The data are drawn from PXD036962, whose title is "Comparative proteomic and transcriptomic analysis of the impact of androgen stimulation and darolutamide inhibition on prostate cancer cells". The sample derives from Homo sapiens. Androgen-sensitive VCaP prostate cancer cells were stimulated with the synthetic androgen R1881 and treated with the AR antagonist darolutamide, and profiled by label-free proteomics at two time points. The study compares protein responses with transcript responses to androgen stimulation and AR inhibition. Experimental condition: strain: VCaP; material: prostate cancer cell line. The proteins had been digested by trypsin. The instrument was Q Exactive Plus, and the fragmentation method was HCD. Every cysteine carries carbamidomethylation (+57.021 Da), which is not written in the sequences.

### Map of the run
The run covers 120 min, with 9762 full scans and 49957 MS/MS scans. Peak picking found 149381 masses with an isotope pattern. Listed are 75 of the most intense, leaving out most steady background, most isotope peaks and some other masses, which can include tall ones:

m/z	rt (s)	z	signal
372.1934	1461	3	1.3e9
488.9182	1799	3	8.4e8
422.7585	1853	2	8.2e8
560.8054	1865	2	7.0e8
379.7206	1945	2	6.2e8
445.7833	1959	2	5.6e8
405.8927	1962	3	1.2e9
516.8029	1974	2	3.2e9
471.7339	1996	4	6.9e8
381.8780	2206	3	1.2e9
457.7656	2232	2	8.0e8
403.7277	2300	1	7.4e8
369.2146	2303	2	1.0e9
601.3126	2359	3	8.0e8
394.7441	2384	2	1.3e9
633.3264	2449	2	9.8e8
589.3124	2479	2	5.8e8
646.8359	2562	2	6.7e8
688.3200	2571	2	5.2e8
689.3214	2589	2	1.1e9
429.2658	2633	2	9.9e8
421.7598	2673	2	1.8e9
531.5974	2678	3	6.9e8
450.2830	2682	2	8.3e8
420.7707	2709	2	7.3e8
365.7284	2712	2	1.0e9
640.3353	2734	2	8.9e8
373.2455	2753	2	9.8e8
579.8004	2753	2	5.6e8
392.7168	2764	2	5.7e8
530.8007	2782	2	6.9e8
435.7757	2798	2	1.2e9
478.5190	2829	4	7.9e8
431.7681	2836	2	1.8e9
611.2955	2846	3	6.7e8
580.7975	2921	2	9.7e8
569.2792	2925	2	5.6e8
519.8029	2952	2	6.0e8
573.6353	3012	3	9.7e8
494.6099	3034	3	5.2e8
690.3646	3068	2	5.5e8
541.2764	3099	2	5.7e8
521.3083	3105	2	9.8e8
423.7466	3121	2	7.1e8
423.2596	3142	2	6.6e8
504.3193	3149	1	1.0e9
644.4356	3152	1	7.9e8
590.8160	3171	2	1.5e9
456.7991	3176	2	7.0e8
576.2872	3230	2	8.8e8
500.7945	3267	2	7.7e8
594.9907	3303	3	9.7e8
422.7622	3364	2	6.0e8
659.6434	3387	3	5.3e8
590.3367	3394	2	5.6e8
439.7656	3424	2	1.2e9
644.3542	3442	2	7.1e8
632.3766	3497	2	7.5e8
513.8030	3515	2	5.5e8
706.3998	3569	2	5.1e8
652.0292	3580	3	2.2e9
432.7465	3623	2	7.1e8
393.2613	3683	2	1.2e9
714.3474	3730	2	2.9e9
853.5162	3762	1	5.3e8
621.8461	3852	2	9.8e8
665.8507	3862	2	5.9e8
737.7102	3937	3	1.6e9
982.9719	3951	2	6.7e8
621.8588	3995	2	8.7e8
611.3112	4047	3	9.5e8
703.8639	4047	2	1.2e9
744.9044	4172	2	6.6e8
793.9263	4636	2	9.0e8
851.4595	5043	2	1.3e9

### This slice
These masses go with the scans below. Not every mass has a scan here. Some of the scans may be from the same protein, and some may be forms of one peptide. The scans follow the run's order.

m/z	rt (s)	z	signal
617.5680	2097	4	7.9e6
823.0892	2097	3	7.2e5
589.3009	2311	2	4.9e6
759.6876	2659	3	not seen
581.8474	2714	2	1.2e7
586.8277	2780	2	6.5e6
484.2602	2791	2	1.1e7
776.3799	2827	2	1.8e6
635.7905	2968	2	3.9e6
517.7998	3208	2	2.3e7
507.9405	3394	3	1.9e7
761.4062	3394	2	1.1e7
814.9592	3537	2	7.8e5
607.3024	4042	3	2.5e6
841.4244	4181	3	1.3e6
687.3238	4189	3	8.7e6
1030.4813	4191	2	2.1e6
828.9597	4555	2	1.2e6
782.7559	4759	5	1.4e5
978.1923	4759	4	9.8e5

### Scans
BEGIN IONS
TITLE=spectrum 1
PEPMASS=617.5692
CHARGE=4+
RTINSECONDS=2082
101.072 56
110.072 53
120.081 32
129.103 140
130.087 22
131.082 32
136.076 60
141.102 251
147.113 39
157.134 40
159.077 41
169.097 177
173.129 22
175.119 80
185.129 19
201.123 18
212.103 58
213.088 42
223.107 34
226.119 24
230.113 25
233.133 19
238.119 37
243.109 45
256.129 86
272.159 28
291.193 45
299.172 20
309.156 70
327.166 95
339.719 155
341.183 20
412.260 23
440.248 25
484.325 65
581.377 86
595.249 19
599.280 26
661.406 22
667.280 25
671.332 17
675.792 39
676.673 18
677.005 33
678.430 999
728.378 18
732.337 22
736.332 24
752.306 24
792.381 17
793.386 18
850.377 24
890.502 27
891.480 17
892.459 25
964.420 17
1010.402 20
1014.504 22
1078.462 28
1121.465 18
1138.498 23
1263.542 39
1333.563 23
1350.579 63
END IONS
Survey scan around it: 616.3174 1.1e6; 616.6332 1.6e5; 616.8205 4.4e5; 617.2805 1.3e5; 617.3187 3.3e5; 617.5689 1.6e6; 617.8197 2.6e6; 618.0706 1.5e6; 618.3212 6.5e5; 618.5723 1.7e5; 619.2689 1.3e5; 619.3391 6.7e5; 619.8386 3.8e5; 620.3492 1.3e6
Peak annotations:
  101.072 immonium Q
  110.072 immonium H
  131.082 int AS-CO
  141.102 a2
  157.134 int AI-CO
  159.077 int AS
  169.097 b2
  173.129 int IS-CO
  175.119 y1
  185.129 int AI
  201.123 int IS
  212.103 int ASA-H2O
  213.088 int PD
  230.113 int ASA
  238.119 b3-H2O
  243.109 int QN
  256.129 b3
  272.159 int SAI
  291.193 y5²⁺
  299.172 a4
  309.156 b4-H2O
  327.166 b4
  339.719 y6²⁺
  341.183 int KPD
  440.248 b5
  484.325 y4
  581.377 y5
  661.406 y6-NH3
  676.673 y19³⁺
  677.005 y19³⁺+i
  678.430 y6
  890.502 y8
  1014.504 y19²⁺
Putative peptide: PASAISGQNNNHSGNKPDPPPVLR
Conf.: 90%
Could also be: none in contention
From: Ensconsin (MAP7, Q14244)

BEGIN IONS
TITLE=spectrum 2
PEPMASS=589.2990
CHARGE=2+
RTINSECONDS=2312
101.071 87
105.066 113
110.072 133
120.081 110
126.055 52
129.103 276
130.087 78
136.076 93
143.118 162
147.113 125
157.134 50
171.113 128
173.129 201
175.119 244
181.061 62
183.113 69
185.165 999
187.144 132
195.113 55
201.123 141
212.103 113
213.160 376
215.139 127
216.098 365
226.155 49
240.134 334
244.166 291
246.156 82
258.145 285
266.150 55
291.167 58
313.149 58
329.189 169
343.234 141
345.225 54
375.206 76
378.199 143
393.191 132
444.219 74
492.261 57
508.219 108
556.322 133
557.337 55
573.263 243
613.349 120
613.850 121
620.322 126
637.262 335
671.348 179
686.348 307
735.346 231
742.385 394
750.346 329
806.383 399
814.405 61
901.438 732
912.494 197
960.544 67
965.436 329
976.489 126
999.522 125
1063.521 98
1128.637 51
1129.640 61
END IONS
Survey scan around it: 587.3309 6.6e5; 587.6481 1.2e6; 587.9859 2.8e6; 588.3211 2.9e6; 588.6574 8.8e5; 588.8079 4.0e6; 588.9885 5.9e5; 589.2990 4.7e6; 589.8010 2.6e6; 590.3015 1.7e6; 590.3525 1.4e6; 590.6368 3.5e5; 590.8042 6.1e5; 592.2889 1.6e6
Peak annotations:
  101.071 immonium Q
  175.119 y1
  185.165 a2
  213.160 b2
  393.191 y3
  444.219 y4-CH4SO
  508.219 y4
  573.263 y5-CH4SO
  637.262 y5
  686.348 y6-CH4SO
  750.346 y6
  814.405 y7-CH4SO
  901.438 y8-CH4SO
  965.436 y8
Putative peptide: LVSQIEDAM[Oxidation]R
Conf.: 99%
Could also be: none in contention
From: Mediator of RNA polymerase II transcription subunit 15 (MED15, Q96RN5)
Probable second peptide in the scan: LSGLADQM[Oxidation]VAR/2 at m/z 588.81, with b2 201.123, y2 246.156, b3 258.145, y3 345.225, y4 492.261, y5 620.322, y6 735.346, y7 806.383, y9 976.489, y10 1063.521

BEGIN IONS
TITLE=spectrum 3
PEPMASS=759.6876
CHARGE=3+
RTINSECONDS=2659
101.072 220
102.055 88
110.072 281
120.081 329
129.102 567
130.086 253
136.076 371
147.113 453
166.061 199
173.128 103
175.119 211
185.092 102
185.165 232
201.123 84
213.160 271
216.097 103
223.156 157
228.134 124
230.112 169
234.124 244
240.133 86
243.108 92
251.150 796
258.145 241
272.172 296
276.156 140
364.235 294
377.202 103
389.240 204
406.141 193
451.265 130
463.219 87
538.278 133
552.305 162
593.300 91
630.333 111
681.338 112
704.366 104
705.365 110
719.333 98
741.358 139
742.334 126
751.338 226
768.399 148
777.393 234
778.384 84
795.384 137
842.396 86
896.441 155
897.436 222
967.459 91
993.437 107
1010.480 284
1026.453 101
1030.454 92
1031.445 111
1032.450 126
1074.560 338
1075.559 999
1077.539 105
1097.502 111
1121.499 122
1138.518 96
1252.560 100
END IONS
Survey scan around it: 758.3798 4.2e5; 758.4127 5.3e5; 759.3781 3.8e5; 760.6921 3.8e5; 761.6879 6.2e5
Peak annotations:
  101.072 immonium Q
  102.055 immonium E
  110.072 immonium H
  129.102 y1-H2O
  130.086 y1-NH3
  136.076 immonium Y
  147.113 y1
  223.156 a2
  251.150 b2
  258.145 y2-H2O
  276.156 y2
  364.235 b3
  389.240 y3
  451.265 b4
  552.305 y4
  681.338 y5
  742.334 y12-NH3²⁺
  777.393 b7
  795.384 y6
  896.441 y7
  993.437 y8-NH3
  1010.480 y8
  1121.499 b10-H2O
  1138.518 y9
  1252.560 y10
Putative peptide: LHISPS[Formyl]NM[Oxidation]TNQNTNEYLEK
Conf.: 75%
Could also be: LHIS[Formyl]PSNM[Oxidation]TNQNTNEYLEK - 5%
Positional isomers that this scan does not fully resolve.
From: Histone deacetylase 1 (HDAC1, Q13547)

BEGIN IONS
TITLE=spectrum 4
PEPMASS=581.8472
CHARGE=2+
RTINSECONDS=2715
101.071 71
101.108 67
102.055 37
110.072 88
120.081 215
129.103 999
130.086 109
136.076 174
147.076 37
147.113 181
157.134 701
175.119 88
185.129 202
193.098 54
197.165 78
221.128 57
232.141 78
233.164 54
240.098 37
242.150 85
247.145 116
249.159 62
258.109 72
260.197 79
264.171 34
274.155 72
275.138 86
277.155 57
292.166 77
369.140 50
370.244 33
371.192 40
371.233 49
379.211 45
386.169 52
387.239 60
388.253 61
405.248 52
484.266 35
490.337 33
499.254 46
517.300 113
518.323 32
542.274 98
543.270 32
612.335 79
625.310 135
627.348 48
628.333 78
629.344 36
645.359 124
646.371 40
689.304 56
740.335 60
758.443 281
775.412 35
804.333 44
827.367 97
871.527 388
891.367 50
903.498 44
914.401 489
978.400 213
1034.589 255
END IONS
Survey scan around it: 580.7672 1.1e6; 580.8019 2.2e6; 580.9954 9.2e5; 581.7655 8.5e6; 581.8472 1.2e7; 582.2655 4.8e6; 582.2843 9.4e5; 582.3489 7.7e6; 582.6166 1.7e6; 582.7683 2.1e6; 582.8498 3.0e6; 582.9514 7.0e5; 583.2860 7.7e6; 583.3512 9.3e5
Peak annotations:
  101.071 immonium Q
  101.108 a1
  102.055 immonium E
  129.103 y1-H2O
  130.086 y1-NH3
  136.076 immonium Y
  147.113 y1
  260.197 y2
  264.171 a2
  274.155 b2-H2O
  275.138 b2-NH3
  292.166 b2
  370.244 y3-H2O
  371.192 int LQE
  371.233 y3-NH3
  379.211 b6-H2O²⁺
  386.169 int QEQ
  387.239 b3-H2O
  388.253 y3
  405.248 b3
  499.254 int LQEQ
  517.300 y4
  627.348 y5-H2O
  628.333 y5-NH3
  645.359 y5
  758.443 y6
  871.527 y7
  903.498 b7
  1034.589 y8
Putative peptide: KYLLQEQLK
Conf.: 99%
Could also be: none in contention
From: Lon protease homolog, mitochondrial (LONP1, P36776)
Probable second peptide in the scan: AISSDM[Oxidation]YFGR/2 at m/z 581.77, with y1 175.119, b2 185.129, y2 232.141, y4 542.274, y5 689.304, y6 804.333, y7 891.367, y8 978.400

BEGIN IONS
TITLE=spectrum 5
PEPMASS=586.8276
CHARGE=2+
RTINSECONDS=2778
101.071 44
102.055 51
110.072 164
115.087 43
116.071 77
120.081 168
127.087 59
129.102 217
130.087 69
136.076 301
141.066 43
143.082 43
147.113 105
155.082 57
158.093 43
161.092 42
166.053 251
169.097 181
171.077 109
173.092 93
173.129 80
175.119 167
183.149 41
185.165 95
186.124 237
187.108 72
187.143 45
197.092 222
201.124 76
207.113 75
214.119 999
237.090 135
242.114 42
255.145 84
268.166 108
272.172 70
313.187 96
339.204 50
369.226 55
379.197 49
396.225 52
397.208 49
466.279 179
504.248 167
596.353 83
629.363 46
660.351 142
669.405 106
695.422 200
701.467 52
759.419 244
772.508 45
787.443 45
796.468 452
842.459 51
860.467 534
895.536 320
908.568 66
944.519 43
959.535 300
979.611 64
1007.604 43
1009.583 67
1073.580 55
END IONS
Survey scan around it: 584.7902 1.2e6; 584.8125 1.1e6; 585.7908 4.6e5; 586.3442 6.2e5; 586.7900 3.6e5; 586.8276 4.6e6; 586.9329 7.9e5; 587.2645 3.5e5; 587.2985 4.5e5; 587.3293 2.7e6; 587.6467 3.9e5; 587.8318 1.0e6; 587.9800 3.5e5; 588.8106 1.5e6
Peak annotations:
  102.055 y1-CH4SO
  127.087 int PG-CO
  155.082 int PG
  166.053 y1
  173.092 y2-CH4SO
  173.129 int VT-CO
  186.124 a2
  197.092 b2-NH3
  201.124 int VT
  214.119 b2
  237.090 y2
  268.166 int PGL
  313.187 b3
  339.204 int PGLA
  396.225 b4-H2O
  397.208 b4-NH3
  504.248 y5
  596.353 y6-CH4SO
  660.351 y6
  669.405 b6
  695.422 y7-CH4SO
  759.419 y7
  796.468 y8-CH4SO
  842.459 y8-H2O
  860.467 y8
  895.536 y9-CH4SO
  959.535 y9
  979.611 a10
  1007.604 b10
  1009.583 y10-CH4SO
  1073.580 y10
Putative peptide: VNVTVRPGLAM[Oxidation]
Conf.: 99%
Could also be: none in contention
From: D-dopachrome decarboxylase (DDT, P30046) (or a close relative)

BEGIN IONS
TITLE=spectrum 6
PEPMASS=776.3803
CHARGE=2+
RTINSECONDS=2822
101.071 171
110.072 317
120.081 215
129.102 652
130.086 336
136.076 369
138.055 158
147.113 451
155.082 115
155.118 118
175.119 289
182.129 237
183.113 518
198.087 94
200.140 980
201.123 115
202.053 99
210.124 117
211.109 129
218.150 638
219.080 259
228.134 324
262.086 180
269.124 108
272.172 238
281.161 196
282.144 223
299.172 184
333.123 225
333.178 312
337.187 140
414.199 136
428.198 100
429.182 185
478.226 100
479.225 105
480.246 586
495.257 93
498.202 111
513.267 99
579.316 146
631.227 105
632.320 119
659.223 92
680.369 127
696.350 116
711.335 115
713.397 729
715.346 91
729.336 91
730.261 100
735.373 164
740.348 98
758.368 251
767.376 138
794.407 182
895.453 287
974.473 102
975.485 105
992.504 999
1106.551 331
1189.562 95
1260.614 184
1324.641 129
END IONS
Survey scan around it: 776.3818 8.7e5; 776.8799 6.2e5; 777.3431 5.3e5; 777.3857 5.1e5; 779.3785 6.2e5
Peak annotations:
  101.071 a1
  120.081 immonium F
  129.102 y1-H2O
  130.086 y1-NH3
  147.113 y1
  200.140 a2
  201.123 y2-NH3
  210.124 b2-H2O
  211.109 b2-NH3
  218.150 y2
  219.080 int AM[Oxidation]
  228.134 b2
  262.086 int M[Oxidation]N
  281.161 b3-H2O
  282.144 b3-NH3
  299.172 b3
  333.123 int AM[Oxidation]N
  333.178 y3
  414.199 int PTNT
  428.198 b4-H2O
  429.182 b4-NH3
  480.246 y4
  513.267 int PTNTV
  579.316 y5
  680.369 y6
  740.348 b7-H2O
  767.376 precursor-H2O²⁺
  794.407 y7
  895.453 y8
  975.485 y9-NH3
  992.504 y9
  1106.551 y10
Putative peptide: QVAM[Oxidation]NPTNTVFDAK
Conf.: 99%
Could also be: none in contention
From: Heat shock cognate 71 kDa protein (HSPA8, P11142)

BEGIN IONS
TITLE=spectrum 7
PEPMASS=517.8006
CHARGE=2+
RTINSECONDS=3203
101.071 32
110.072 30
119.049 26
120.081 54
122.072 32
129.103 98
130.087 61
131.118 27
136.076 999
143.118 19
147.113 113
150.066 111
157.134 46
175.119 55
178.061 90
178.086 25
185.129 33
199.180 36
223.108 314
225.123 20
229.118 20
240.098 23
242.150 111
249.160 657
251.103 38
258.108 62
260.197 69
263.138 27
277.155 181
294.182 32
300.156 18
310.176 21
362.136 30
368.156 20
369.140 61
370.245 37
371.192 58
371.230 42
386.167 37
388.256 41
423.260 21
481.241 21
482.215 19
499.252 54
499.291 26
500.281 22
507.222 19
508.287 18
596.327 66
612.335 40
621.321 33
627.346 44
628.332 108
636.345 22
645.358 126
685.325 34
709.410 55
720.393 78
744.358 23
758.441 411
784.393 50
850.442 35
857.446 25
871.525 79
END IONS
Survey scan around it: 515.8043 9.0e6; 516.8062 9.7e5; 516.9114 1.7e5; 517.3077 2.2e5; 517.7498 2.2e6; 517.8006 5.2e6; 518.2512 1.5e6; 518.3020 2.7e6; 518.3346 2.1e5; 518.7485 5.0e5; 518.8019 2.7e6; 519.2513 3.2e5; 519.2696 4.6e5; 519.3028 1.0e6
Against scan 4, the neutral mass is about 128.09 Da lighter. The peaks in common include that scan's y1, y2, y3, y5, y6 and y7. Shifted by that mass: that scan's b3 to 277.155 (b2 here).
Peak annotations:
  101.071 immonium Q
  129.103 y1-H2O
  130.087 y1-NH3
  136.076 immonium Y
  147.113 y1
  240.098 int QE-H2O
  242.150 int LQ
  249.160 a2
  258.108 int QE
  260.197 y2
  277.155 b2
  368.156 int QEQ-H2O
  370.245 y3-H2O
  371.192 int LQE
  371.230 y3-NH3
  386.167 int QEQ
  388.256 y3
  499.252 int LQEQ
  499.291 y4-H2O
  627.346 y5-H2O
  628.332 y5-NH3
  645.358 y5
  758.441 y6
  871.525 y7
Putative peptide: YLLQEQLK
Conf.: 95%
Could also be: none in contention
From: Lon protease homolog, mitochondrial (LONP1, P36776)

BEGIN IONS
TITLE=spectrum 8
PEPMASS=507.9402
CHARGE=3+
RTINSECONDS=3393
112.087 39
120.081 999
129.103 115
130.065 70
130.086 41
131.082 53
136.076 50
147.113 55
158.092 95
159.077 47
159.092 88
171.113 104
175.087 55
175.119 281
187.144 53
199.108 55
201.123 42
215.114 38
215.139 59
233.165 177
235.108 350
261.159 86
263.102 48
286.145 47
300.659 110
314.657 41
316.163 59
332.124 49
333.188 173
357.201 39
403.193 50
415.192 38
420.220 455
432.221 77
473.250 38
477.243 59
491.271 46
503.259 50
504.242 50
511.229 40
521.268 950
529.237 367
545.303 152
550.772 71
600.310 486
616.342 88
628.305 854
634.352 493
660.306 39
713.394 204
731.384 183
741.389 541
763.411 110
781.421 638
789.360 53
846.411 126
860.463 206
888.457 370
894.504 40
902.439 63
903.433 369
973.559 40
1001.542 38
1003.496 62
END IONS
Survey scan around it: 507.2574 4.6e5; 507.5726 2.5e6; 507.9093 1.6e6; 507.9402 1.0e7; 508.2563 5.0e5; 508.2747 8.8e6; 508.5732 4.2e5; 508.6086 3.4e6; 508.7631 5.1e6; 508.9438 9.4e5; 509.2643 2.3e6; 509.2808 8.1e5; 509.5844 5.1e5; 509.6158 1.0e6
Peak annotations:
  112.087 immonium R-NH3
  120.081 immonium F
  131.082 int GT-CO
  158.092 y1-NH3
  159.077 int GT
  175.119 y1
  187.144 int LT-CO
  215.139 int LT
  233.165 int LF-CO
  261.159 int LF
  314.657 b5²⁺
  316.163 y3-NH3
  333.188 y3
  403.193 y4-NH3
  415.192 b3
  420.220 y4
  503.259 y5-H2O
  504.242 y5-NH3
  511.229 b4-H2O
  521.268 y5
  529.237 b4
  545.303 y10-H2O²⁺
  600.310 a5
  616.342 y6-H2O
  628.305 b5
  634.352 y6
  713.394 a6
  741.389 b6
  763.411 y7-H2O
  781.421 y7
  860.463 a7
  888.457 b7
  894.504 y8
  1001.542 b8
Putative peptide: ERENVLFLTSGTR
Conf.: 99%
Could also be: none in contention
From: Ensconsin (MAP7, Q14244)

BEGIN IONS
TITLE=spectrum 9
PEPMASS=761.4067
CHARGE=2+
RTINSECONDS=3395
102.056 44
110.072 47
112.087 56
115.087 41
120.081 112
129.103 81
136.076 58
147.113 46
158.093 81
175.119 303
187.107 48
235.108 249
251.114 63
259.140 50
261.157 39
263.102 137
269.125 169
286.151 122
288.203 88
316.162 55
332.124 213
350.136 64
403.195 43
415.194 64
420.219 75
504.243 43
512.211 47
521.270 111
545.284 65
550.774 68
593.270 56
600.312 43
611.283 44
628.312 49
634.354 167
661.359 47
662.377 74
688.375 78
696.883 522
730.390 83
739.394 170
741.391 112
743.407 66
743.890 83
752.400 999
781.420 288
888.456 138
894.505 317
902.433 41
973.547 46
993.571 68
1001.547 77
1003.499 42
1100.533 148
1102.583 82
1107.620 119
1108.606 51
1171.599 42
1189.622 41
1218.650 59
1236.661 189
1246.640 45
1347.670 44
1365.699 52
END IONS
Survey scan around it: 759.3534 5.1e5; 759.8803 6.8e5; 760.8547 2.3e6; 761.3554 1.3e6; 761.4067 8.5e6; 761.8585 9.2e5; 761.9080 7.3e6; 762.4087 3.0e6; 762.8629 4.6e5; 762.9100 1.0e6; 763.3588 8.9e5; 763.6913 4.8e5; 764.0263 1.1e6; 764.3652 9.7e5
The same neutral mass as scan 8, at another charge and at about the same time. Shared peaks include that scan's b7, b8, y1, y4, y5, y6, y7 and y8.
Peak annotations:
  102.056 a1
  112.087 immonium R-NH3
  120.081 immonium F
  158.093 y1-NH3
  175.119 y1
  259.140 y2-NH3
  269.125 b2-NH3
  286.151 b2
  316.162 y3-NH3
  403.195 y4-NH3
  415.194 b3
  420.219 y4
  504.243 y5-NH3
  512.211 b4-NH3
  521.270 y5
  600.312 a5
  611.283 b5-NH3
  628.312 b5
  634.354 y6
  688.375 y12-NH3²⁺
  696.883 y12²⁺
  741.391 b6
  752.400 precursor-H2O²⁺
  781.420 y7
  888.456 b7
  894.505 y8
  973.547 a8
  993.571 y9
  1001.547 b8
  1102.583 b9
  1107.620 y10
  1171.599 b10-H2O
  1189.622 b10
  1218.650 y11-H2O
  1236.661 y11
  1246.640 b11
Putative peptide: ERENVLFLTSGTR
Conf.: 99%
Could also be: none in contention
From: Ensconsin (MAP7, Q14244)
Probable second peptide in the scan: DFSAPTLEDHFNK/2 at m/z 760.86, with y1 147.113, y2 261.157, b2 263.102, b3 350.136, y4 545.284, y7 902.433, y9 1100.533

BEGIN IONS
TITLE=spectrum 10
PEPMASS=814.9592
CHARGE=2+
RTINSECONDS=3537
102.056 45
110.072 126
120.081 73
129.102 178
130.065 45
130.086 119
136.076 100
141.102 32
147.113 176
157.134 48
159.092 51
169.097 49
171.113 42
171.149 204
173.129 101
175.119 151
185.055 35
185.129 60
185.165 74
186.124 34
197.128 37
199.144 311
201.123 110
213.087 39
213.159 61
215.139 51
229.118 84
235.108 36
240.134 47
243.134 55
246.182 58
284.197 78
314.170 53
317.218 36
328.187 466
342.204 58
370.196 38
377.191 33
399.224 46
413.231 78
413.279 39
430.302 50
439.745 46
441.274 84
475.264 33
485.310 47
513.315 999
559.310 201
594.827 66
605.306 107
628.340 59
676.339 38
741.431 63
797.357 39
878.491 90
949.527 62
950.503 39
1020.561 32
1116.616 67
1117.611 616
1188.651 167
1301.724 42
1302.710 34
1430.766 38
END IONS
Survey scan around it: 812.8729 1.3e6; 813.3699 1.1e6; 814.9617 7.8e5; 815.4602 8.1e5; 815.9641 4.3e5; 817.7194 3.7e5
Peak annotations:
  102.056 immonium E
  110.072 immonium H
  141.102 int AP-CO
  157.134 int IA-CO
  169.097 int AP
  171.149 a2
  175.119 y1
  185.129 int IA
  199.144 b2
  201.123 int VE-CO
  213.087 int DP
  215.139 int EI-CO
  229.118 int VE
  240.134 int APA
  243.134 int EI
  314.170 int EIA
  328.187 b3
  342.204 int VEI
  377.191 int PAAH
  413.279 a4
  439.745 y7²⁺
  441.274 b4
  475.264 y8²⁺
  513.315 y4
  559.310 y10²⁺
  594.827 y11²⁺
  605.306 int PAAHLD
  628.340 y5
  741.431 y6
  878.491 y7
  949.527 y8
  1020.561 y9
  1116.616 b11
  1117.611 y10
  1188.651 y11
  1301.724 y12
  1430.766 y13
Putative peptide: VVEIAPAAHLDPQLR
Conf.: 99%
Could also be: none in contention
From: Pyruvate carboxylase, mitochondrial (PC, P11498)

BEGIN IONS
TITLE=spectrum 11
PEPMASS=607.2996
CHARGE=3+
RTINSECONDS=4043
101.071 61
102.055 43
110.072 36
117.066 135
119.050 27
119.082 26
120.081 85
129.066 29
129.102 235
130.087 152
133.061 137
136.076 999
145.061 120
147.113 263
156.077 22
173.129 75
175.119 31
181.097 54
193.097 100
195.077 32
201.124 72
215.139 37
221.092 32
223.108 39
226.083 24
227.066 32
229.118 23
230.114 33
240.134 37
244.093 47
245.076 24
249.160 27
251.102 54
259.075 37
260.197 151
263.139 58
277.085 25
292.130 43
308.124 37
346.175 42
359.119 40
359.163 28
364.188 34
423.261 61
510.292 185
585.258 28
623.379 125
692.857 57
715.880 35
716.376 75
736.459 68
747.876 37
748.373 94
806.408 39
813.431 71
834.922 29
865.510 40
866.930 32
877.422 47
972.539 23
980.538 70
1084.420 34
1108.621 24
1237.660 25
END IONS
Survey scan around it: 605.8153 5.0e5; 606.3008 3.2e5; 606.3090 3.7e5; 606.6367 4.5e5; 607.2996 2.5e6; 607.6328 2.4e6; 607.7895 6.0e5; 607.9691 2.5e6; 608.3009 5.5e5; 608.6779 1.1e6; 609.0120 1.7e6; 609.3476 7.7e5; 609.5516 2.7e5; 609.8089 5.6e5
Peak annotations:
  101.071 immonium Q
  102.055 immonium E
  117.066 a2
  129.102 y1-H2O
  130.087 y1-NH3
  136.076 immonium Y
  145.061 b2
  147.113 y1
  173.129 int LS-CO
  193.097 int GY-CO
  201.124 int LS
  221.092 int GY
  223.108 int SY-CO
  227.066 int DE-H2O
  245.076 int DE
  251.102 int SY
  259.075 int M[Oxidation]E-H2O
  260.197 y2
  277.085 int M[Oxidation]E
  292.130 int YQ
  308.124 b3
  346.175 int LSY-H2O
  364.188 int LSY
  423.261 y3
  510.292 y4
  623.379 y5
  692.857 y11²⁺
  736.459 y6
  747.876 y12-H2O²⁺
  748.373 y12-NH3²⁺
  865.510 y7
  866.930 y14²⁺
  980.538 y8
  1084.420 b9
  1108.621 y9
  1237.660 y10
Putative peptide: SGYQM[Oxidation]EKDELLSYIK
Conf.: 99%
Could also be: none in contention
From: CCA tRNA nucleotidyltransferase 1, mitochondrial (TRNT1, Q96Q11)

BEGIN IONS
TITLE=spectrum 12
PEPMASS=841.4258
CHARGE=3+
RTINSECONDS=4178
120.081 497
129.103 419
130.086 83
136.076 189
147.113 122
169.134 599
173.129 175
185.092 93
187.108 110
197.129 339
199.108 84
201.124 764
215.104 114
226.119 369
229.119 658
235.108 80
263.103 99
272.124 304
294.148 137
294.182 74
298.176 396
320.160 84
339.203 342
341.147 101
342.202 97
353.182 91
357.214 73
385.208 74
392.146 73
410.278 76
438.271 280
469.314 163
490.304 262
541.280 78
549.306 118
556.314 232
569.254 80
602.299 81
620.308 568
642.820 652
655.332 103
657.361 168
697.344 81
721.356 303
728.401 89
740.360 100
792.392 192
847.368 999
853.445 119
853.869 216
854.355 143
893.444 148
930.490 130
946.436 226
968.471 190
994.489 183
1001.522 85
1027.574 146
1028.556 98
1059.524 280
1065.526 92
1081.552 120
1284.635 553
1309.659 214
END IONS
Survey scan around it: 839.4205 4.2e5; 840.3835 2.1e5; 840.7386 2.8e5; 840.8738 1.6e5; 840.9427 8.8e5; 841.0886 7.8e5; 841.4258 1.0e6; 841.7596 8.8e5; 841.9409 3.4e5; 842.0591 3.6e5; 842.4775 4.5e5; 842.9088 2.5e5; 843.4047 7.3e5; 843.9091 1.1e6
Peak annotations:
  120.081 immonium F
  129.103 y1-H2O
  130.086 y1-NH3
  147.113 y1
  201.124 a2
  229.119 b2
  272.124 int N[Deamidated]GV
  294.148 y2
  320.160 int FAT
  341.147 int PQD
  342.202 b3
  385.208 int LN[Deamidated]GV
  541.280 b10²⁺
  569.254 int PQDID
  602.299 y5-H2O
  620.308 y5
  655.332 b12²⁺
  657.361 y6-CH4SO
  721.356 y6
  792.392 y7
  893.444 y8
  930.490 y9-CH4SO
  994.489 y9
  1001.522 y10-CH4SO
  1065.526 y10
  1081.552 b10
  1309.659 b12
Putative peptide: DLLN[Deamidated]GVKPQDIDFATTATPTQM[Oxidation]K picked at isotope +1
Conf.: 85%
Could also be: none in contention
From: CCA tRNA nucleotidyltransferase 1, mitochondrial (TRNT1, Q96Q11)

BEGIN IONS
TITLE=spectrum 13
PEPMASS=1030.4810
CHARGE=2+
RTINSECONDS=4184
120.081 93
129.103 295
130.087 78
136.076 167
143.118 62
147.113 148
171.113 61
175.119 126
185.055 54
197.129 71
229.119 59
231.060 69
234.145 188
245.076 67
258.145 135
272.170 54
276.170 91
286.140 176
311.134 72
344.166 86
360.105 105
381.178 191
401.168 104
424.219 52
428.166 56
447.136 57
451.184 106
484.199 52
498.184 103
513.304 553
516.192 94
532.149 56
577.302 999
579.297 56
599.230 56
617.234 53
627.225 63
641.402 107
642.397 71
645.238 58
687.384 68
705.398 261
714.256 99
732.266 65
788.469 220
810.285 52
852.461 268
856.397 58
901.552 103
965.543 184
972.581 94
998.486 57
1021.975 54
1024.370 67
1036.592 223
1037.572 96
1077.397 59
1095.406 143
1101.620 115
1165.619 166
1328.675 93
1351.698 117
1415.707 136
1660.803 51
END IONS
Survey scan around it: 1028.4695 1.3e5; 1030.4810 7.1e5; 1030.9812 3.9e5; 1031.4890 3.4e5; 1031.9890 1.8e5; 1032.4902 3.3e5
Peak annotations:
  120.081 immonium F
  129.103 y1-H2O
  130.087 y1-NH3
  136.076 immonium Y
  143.118 int GI-CO
  147.113 y1
  171.113 int GI
  197.129 int PV
  229.119 int ID
  231.060 int DD
  234.145 y2
  245.076 int DE
  258.145 a3
  276.170 int FK
  286.140 b3
  360.105 int DDE
  381.178 y3
  401.168 b4
  447.136 int DDES
  451.184 int SYEA
  498.184 b5-H2O
  513.304 y5-CH4SO
  516.192 b5
  577.302 y5
  627.225 b6-H2O
  645.238 b6
  687.384 y6-H2O
  705.398 y6
  714.256 b7-H2O
  732.266 b7
  788.469 y7-CH4SO
  852.461 y7
  901.552 y8-CH4SO
  965.543 y8
  972.581 y9-CH4SO
  1021.975 precursor-NH3²⁺
  1024.370 b9
  1036.592 y9
  1077.397 b10-H2O
  1095.406 b10
  1101.620 y10-CH4SO
  1165.619 y10
  1328.675 y11
  1415.707 y12
Putative peptide: DGIDDESYEAIFKPVM[Oxidation]SK
Conf.: 99%
Could also be: none in contention
From: Histone deacetylase 1 (HDAC1, Q13547)

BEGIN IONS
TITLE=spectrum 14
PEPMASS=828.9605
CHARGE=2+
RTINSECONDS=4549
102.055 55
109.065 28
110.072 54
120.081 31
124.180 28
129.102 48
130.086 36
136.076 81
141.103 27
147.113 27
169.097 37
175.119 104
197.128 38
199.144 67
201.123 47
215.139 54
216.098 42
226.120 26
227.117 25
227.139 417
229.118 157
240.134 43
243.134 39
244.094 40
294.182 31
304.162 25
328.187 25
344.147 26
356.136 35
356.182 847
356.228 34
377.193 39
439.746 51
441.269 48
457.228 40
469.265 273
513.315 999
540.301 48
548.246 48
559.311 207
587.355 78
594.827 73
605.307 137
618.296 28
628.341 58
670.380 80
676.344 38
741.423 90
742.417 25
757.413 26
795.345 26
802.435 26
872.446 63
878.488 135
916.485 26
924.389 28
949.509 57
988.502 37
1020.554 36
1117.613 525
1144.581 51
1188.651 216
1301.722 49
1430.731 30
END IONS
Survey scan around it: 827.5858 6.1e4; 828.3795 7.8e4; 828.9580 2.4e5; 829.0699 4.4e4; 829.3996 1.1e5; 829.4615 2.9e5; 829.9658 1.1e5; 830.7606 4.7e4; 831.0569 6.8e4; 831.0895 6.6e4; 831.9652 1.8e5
Relative to scan 10, the neutral mass is about 28.00 Da heavier. Recurring here: scan 10's y7²⁺, y8, y9, y10, y10²⁺, y11, y11²⁺ and y12. Shifted by that mass: that scan's b3 to 356.182, b4 to 469.265.
Peak annotations:
  102.055 immonium E
  110.072 immonium H
  141.103 int AP-CO
  169.097 int AP
  175.119 y1
  199.144 a2
  201.123 int VE-CO
  215.139 int EI-CO
  226.120 int PQ
  227.139 b2
  229.118 int VE
  240.134 int APA
  243.134 int EI
  328.187 a3
  356.182 b3
  377.193 int PAAH
  439.746 y7²⁺
  441.269 a4
  469.265 b4
  513.315 y4
  540.301 b5
  559.311 y10²⁺
  594.827 y11²⁺
  605.307 int PAAHLD
  628.341 y5
  676.344 b13-H2O²⁺
  741.423 y6
  878.488 y7
  916.485 b9
  949.509 y8
  1020.554 y9
  1117.613 y10
  1144.581 b11
  1188.651 y11
  1301.722 y12
Putative peptide: [Formyl]-VVEIAPAAHLDPQLR
Conf.: 85%
Could also be: none in contention
From: Pyruvate carboxylase, mitochondrial (PC, P11498)

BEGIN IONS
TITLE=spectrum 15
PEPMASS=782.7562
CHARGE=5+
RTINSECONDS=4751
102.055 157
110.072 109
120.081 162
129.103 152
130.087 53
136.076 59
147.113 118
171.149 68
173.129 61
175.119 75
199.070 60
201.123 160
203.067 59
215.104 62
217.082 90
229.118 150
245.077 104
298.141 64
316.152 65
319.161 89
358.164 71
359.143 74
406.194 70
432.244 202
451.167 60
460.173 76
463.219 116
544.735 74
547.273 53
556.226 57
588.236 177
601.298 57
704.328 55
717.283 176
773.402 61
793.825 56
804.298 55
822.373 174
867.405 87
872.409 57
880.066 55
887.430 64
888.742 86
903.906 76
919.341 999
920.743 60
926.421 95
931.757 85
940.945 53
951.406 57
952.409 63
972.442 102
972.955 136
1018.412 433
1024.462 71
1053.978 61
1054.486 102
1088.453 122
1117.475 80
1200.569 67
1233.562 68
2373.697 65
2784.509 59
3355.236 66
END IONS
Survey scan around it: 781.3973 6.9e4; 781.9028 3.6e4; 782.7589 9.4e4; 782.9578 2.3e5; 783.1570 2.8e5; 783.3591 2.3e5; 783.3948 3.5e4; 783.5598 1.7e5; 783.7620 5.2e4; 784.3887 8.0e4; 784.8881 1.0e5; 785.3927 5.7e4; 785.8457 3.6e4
Peak annotations:
  102.055 immonium E
  110.072 immonium H
  120.081 immonium F
  129.103 y1-H2O
  130.087 y1-NH3
  136.076 immonium Y
  147.113 y1
  173.129 int SL-CO
  199.070 int ES-H2O
  201.123 int SL
  203.067 int DS
  215.104 int DV
  217.082 int ES
  229.118 int VE
  245.077 int DE
  298.141 int VES-H2O
  316.152 int VES
  319.161 y3
  359.143 b6²⁺
  406.194 int EIY
  432.244 y4
  451.167 b8-H2O²⁺
  460.173 b8²⁺
  544.735 y9²⁺
  547.273 y5
  588.236 b5
  717.283 b6
  804.298 b7
  822.373 y7
  888.742 y23³⁺
  903.906 y16²⁺
  919.341 b8
  931.757 y24³⁺
  951.406 y8
  952.409 y8+i
  972.442 y17²⁺
  1018.412 b9
  1024.462 y9-CH4SO
  1053.978 y18²⁺
  1054.486 y18²⁺+i
  1088.453 y9
  1117.475 b10
Putative peptide: RDDSNESDVVESLDEIYHTGTFAQIHEM[Oxidation]QDLGDK
Conf.: 99%
Could also be: none in contention
From: Lon protease homolog, mitochondrial (LONP1, P36776)

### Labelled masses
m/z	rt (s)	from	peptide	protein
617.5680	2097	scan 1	PASAISGQNNNHSGNKPDPPPVLR	MAP7
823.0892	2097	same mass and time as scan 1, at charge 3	PASAISGQNNNHSGNKPDPPPVLR	MAP7
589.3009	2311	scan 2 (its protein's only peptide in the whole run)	LVSQIEDAM[Oxidation]R	MED15 (rests on one peptide)
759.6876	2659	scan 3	LHISPS[Formyl]NM[Oxidation]TNQNTNEYLEK (site uncertain)	HDAC1
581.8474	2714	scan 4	KYLLQEQLK	LONP1
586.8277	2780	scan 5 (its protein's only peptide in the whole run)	VNVTVRPGLAM[Oxidation]	DDT (or a close relative) (rests on one peptide)
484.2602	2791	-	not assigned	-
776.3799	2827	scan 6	QVAM[Oxidation]NPTNTVFDAK	HSPA8
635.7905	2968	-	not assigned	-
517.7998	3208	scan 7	YLLQEQLK	LONP1
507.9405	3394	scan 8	ERENVLFLTSGTR	MAP7
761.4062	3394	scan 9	ERENVLFLTSGTR	MAP7
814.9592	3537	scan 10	VVEIAPAAHLDPQLR	PC
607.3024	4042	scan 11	SGYQM[Oxidation]EKDELLSYIK	TRNT1
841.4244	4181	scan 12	DLLN[Deamidated]GVKPQDIDFATTATPTQM[Oxidation]K picked at isotope +1	TRNT1
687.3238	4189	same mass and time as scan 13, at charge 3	DGIDDESYEAIFKPVM[Oxidation]SK	HDAC1
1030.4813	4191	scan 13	DGIDDESYEAIFKPVM[Oxidation]SK	HDAC1
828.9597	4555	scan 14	[Formyl]-VVEIAPAAHLDPQLR	PC
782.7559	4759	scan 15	RDDSNESDVVESLDEIYHTGTFAQIHEM[Oxidation]QDLGDK	LONP1
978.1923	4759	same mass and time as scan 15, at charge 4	RDDSNESDVVESLDEIYHTGTFAQIHEM[Oxidation]QDLGDK	LONP1

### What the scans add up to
- Scans 1, 8 and 9: 2 peptides of Ensconsin (MAP7, Q14244). These scans cover residues 39-62 and 299-311 of its 749 residues.
- Scans 3 and 13: 2 peptides of Histone deacetylase 1 (HDAC1, Q13547). These scans cover residues 230-247 and 343-361 of its 482 residues.
- Scans 4, 7 and 15: 3 peptides of Lon protease homolog, mitochondrial (LONP1, P36776). These scans cover residues 170-203 and 393-401 of its 959 residues.
- Scans 11 and 12: 2 peptides of CCA tRNA nucleotidyltransferase 1, mitochondrial (TRNT1, Q96Q11). These scans cover residues 68-90 and 418-432 of its 434 residues.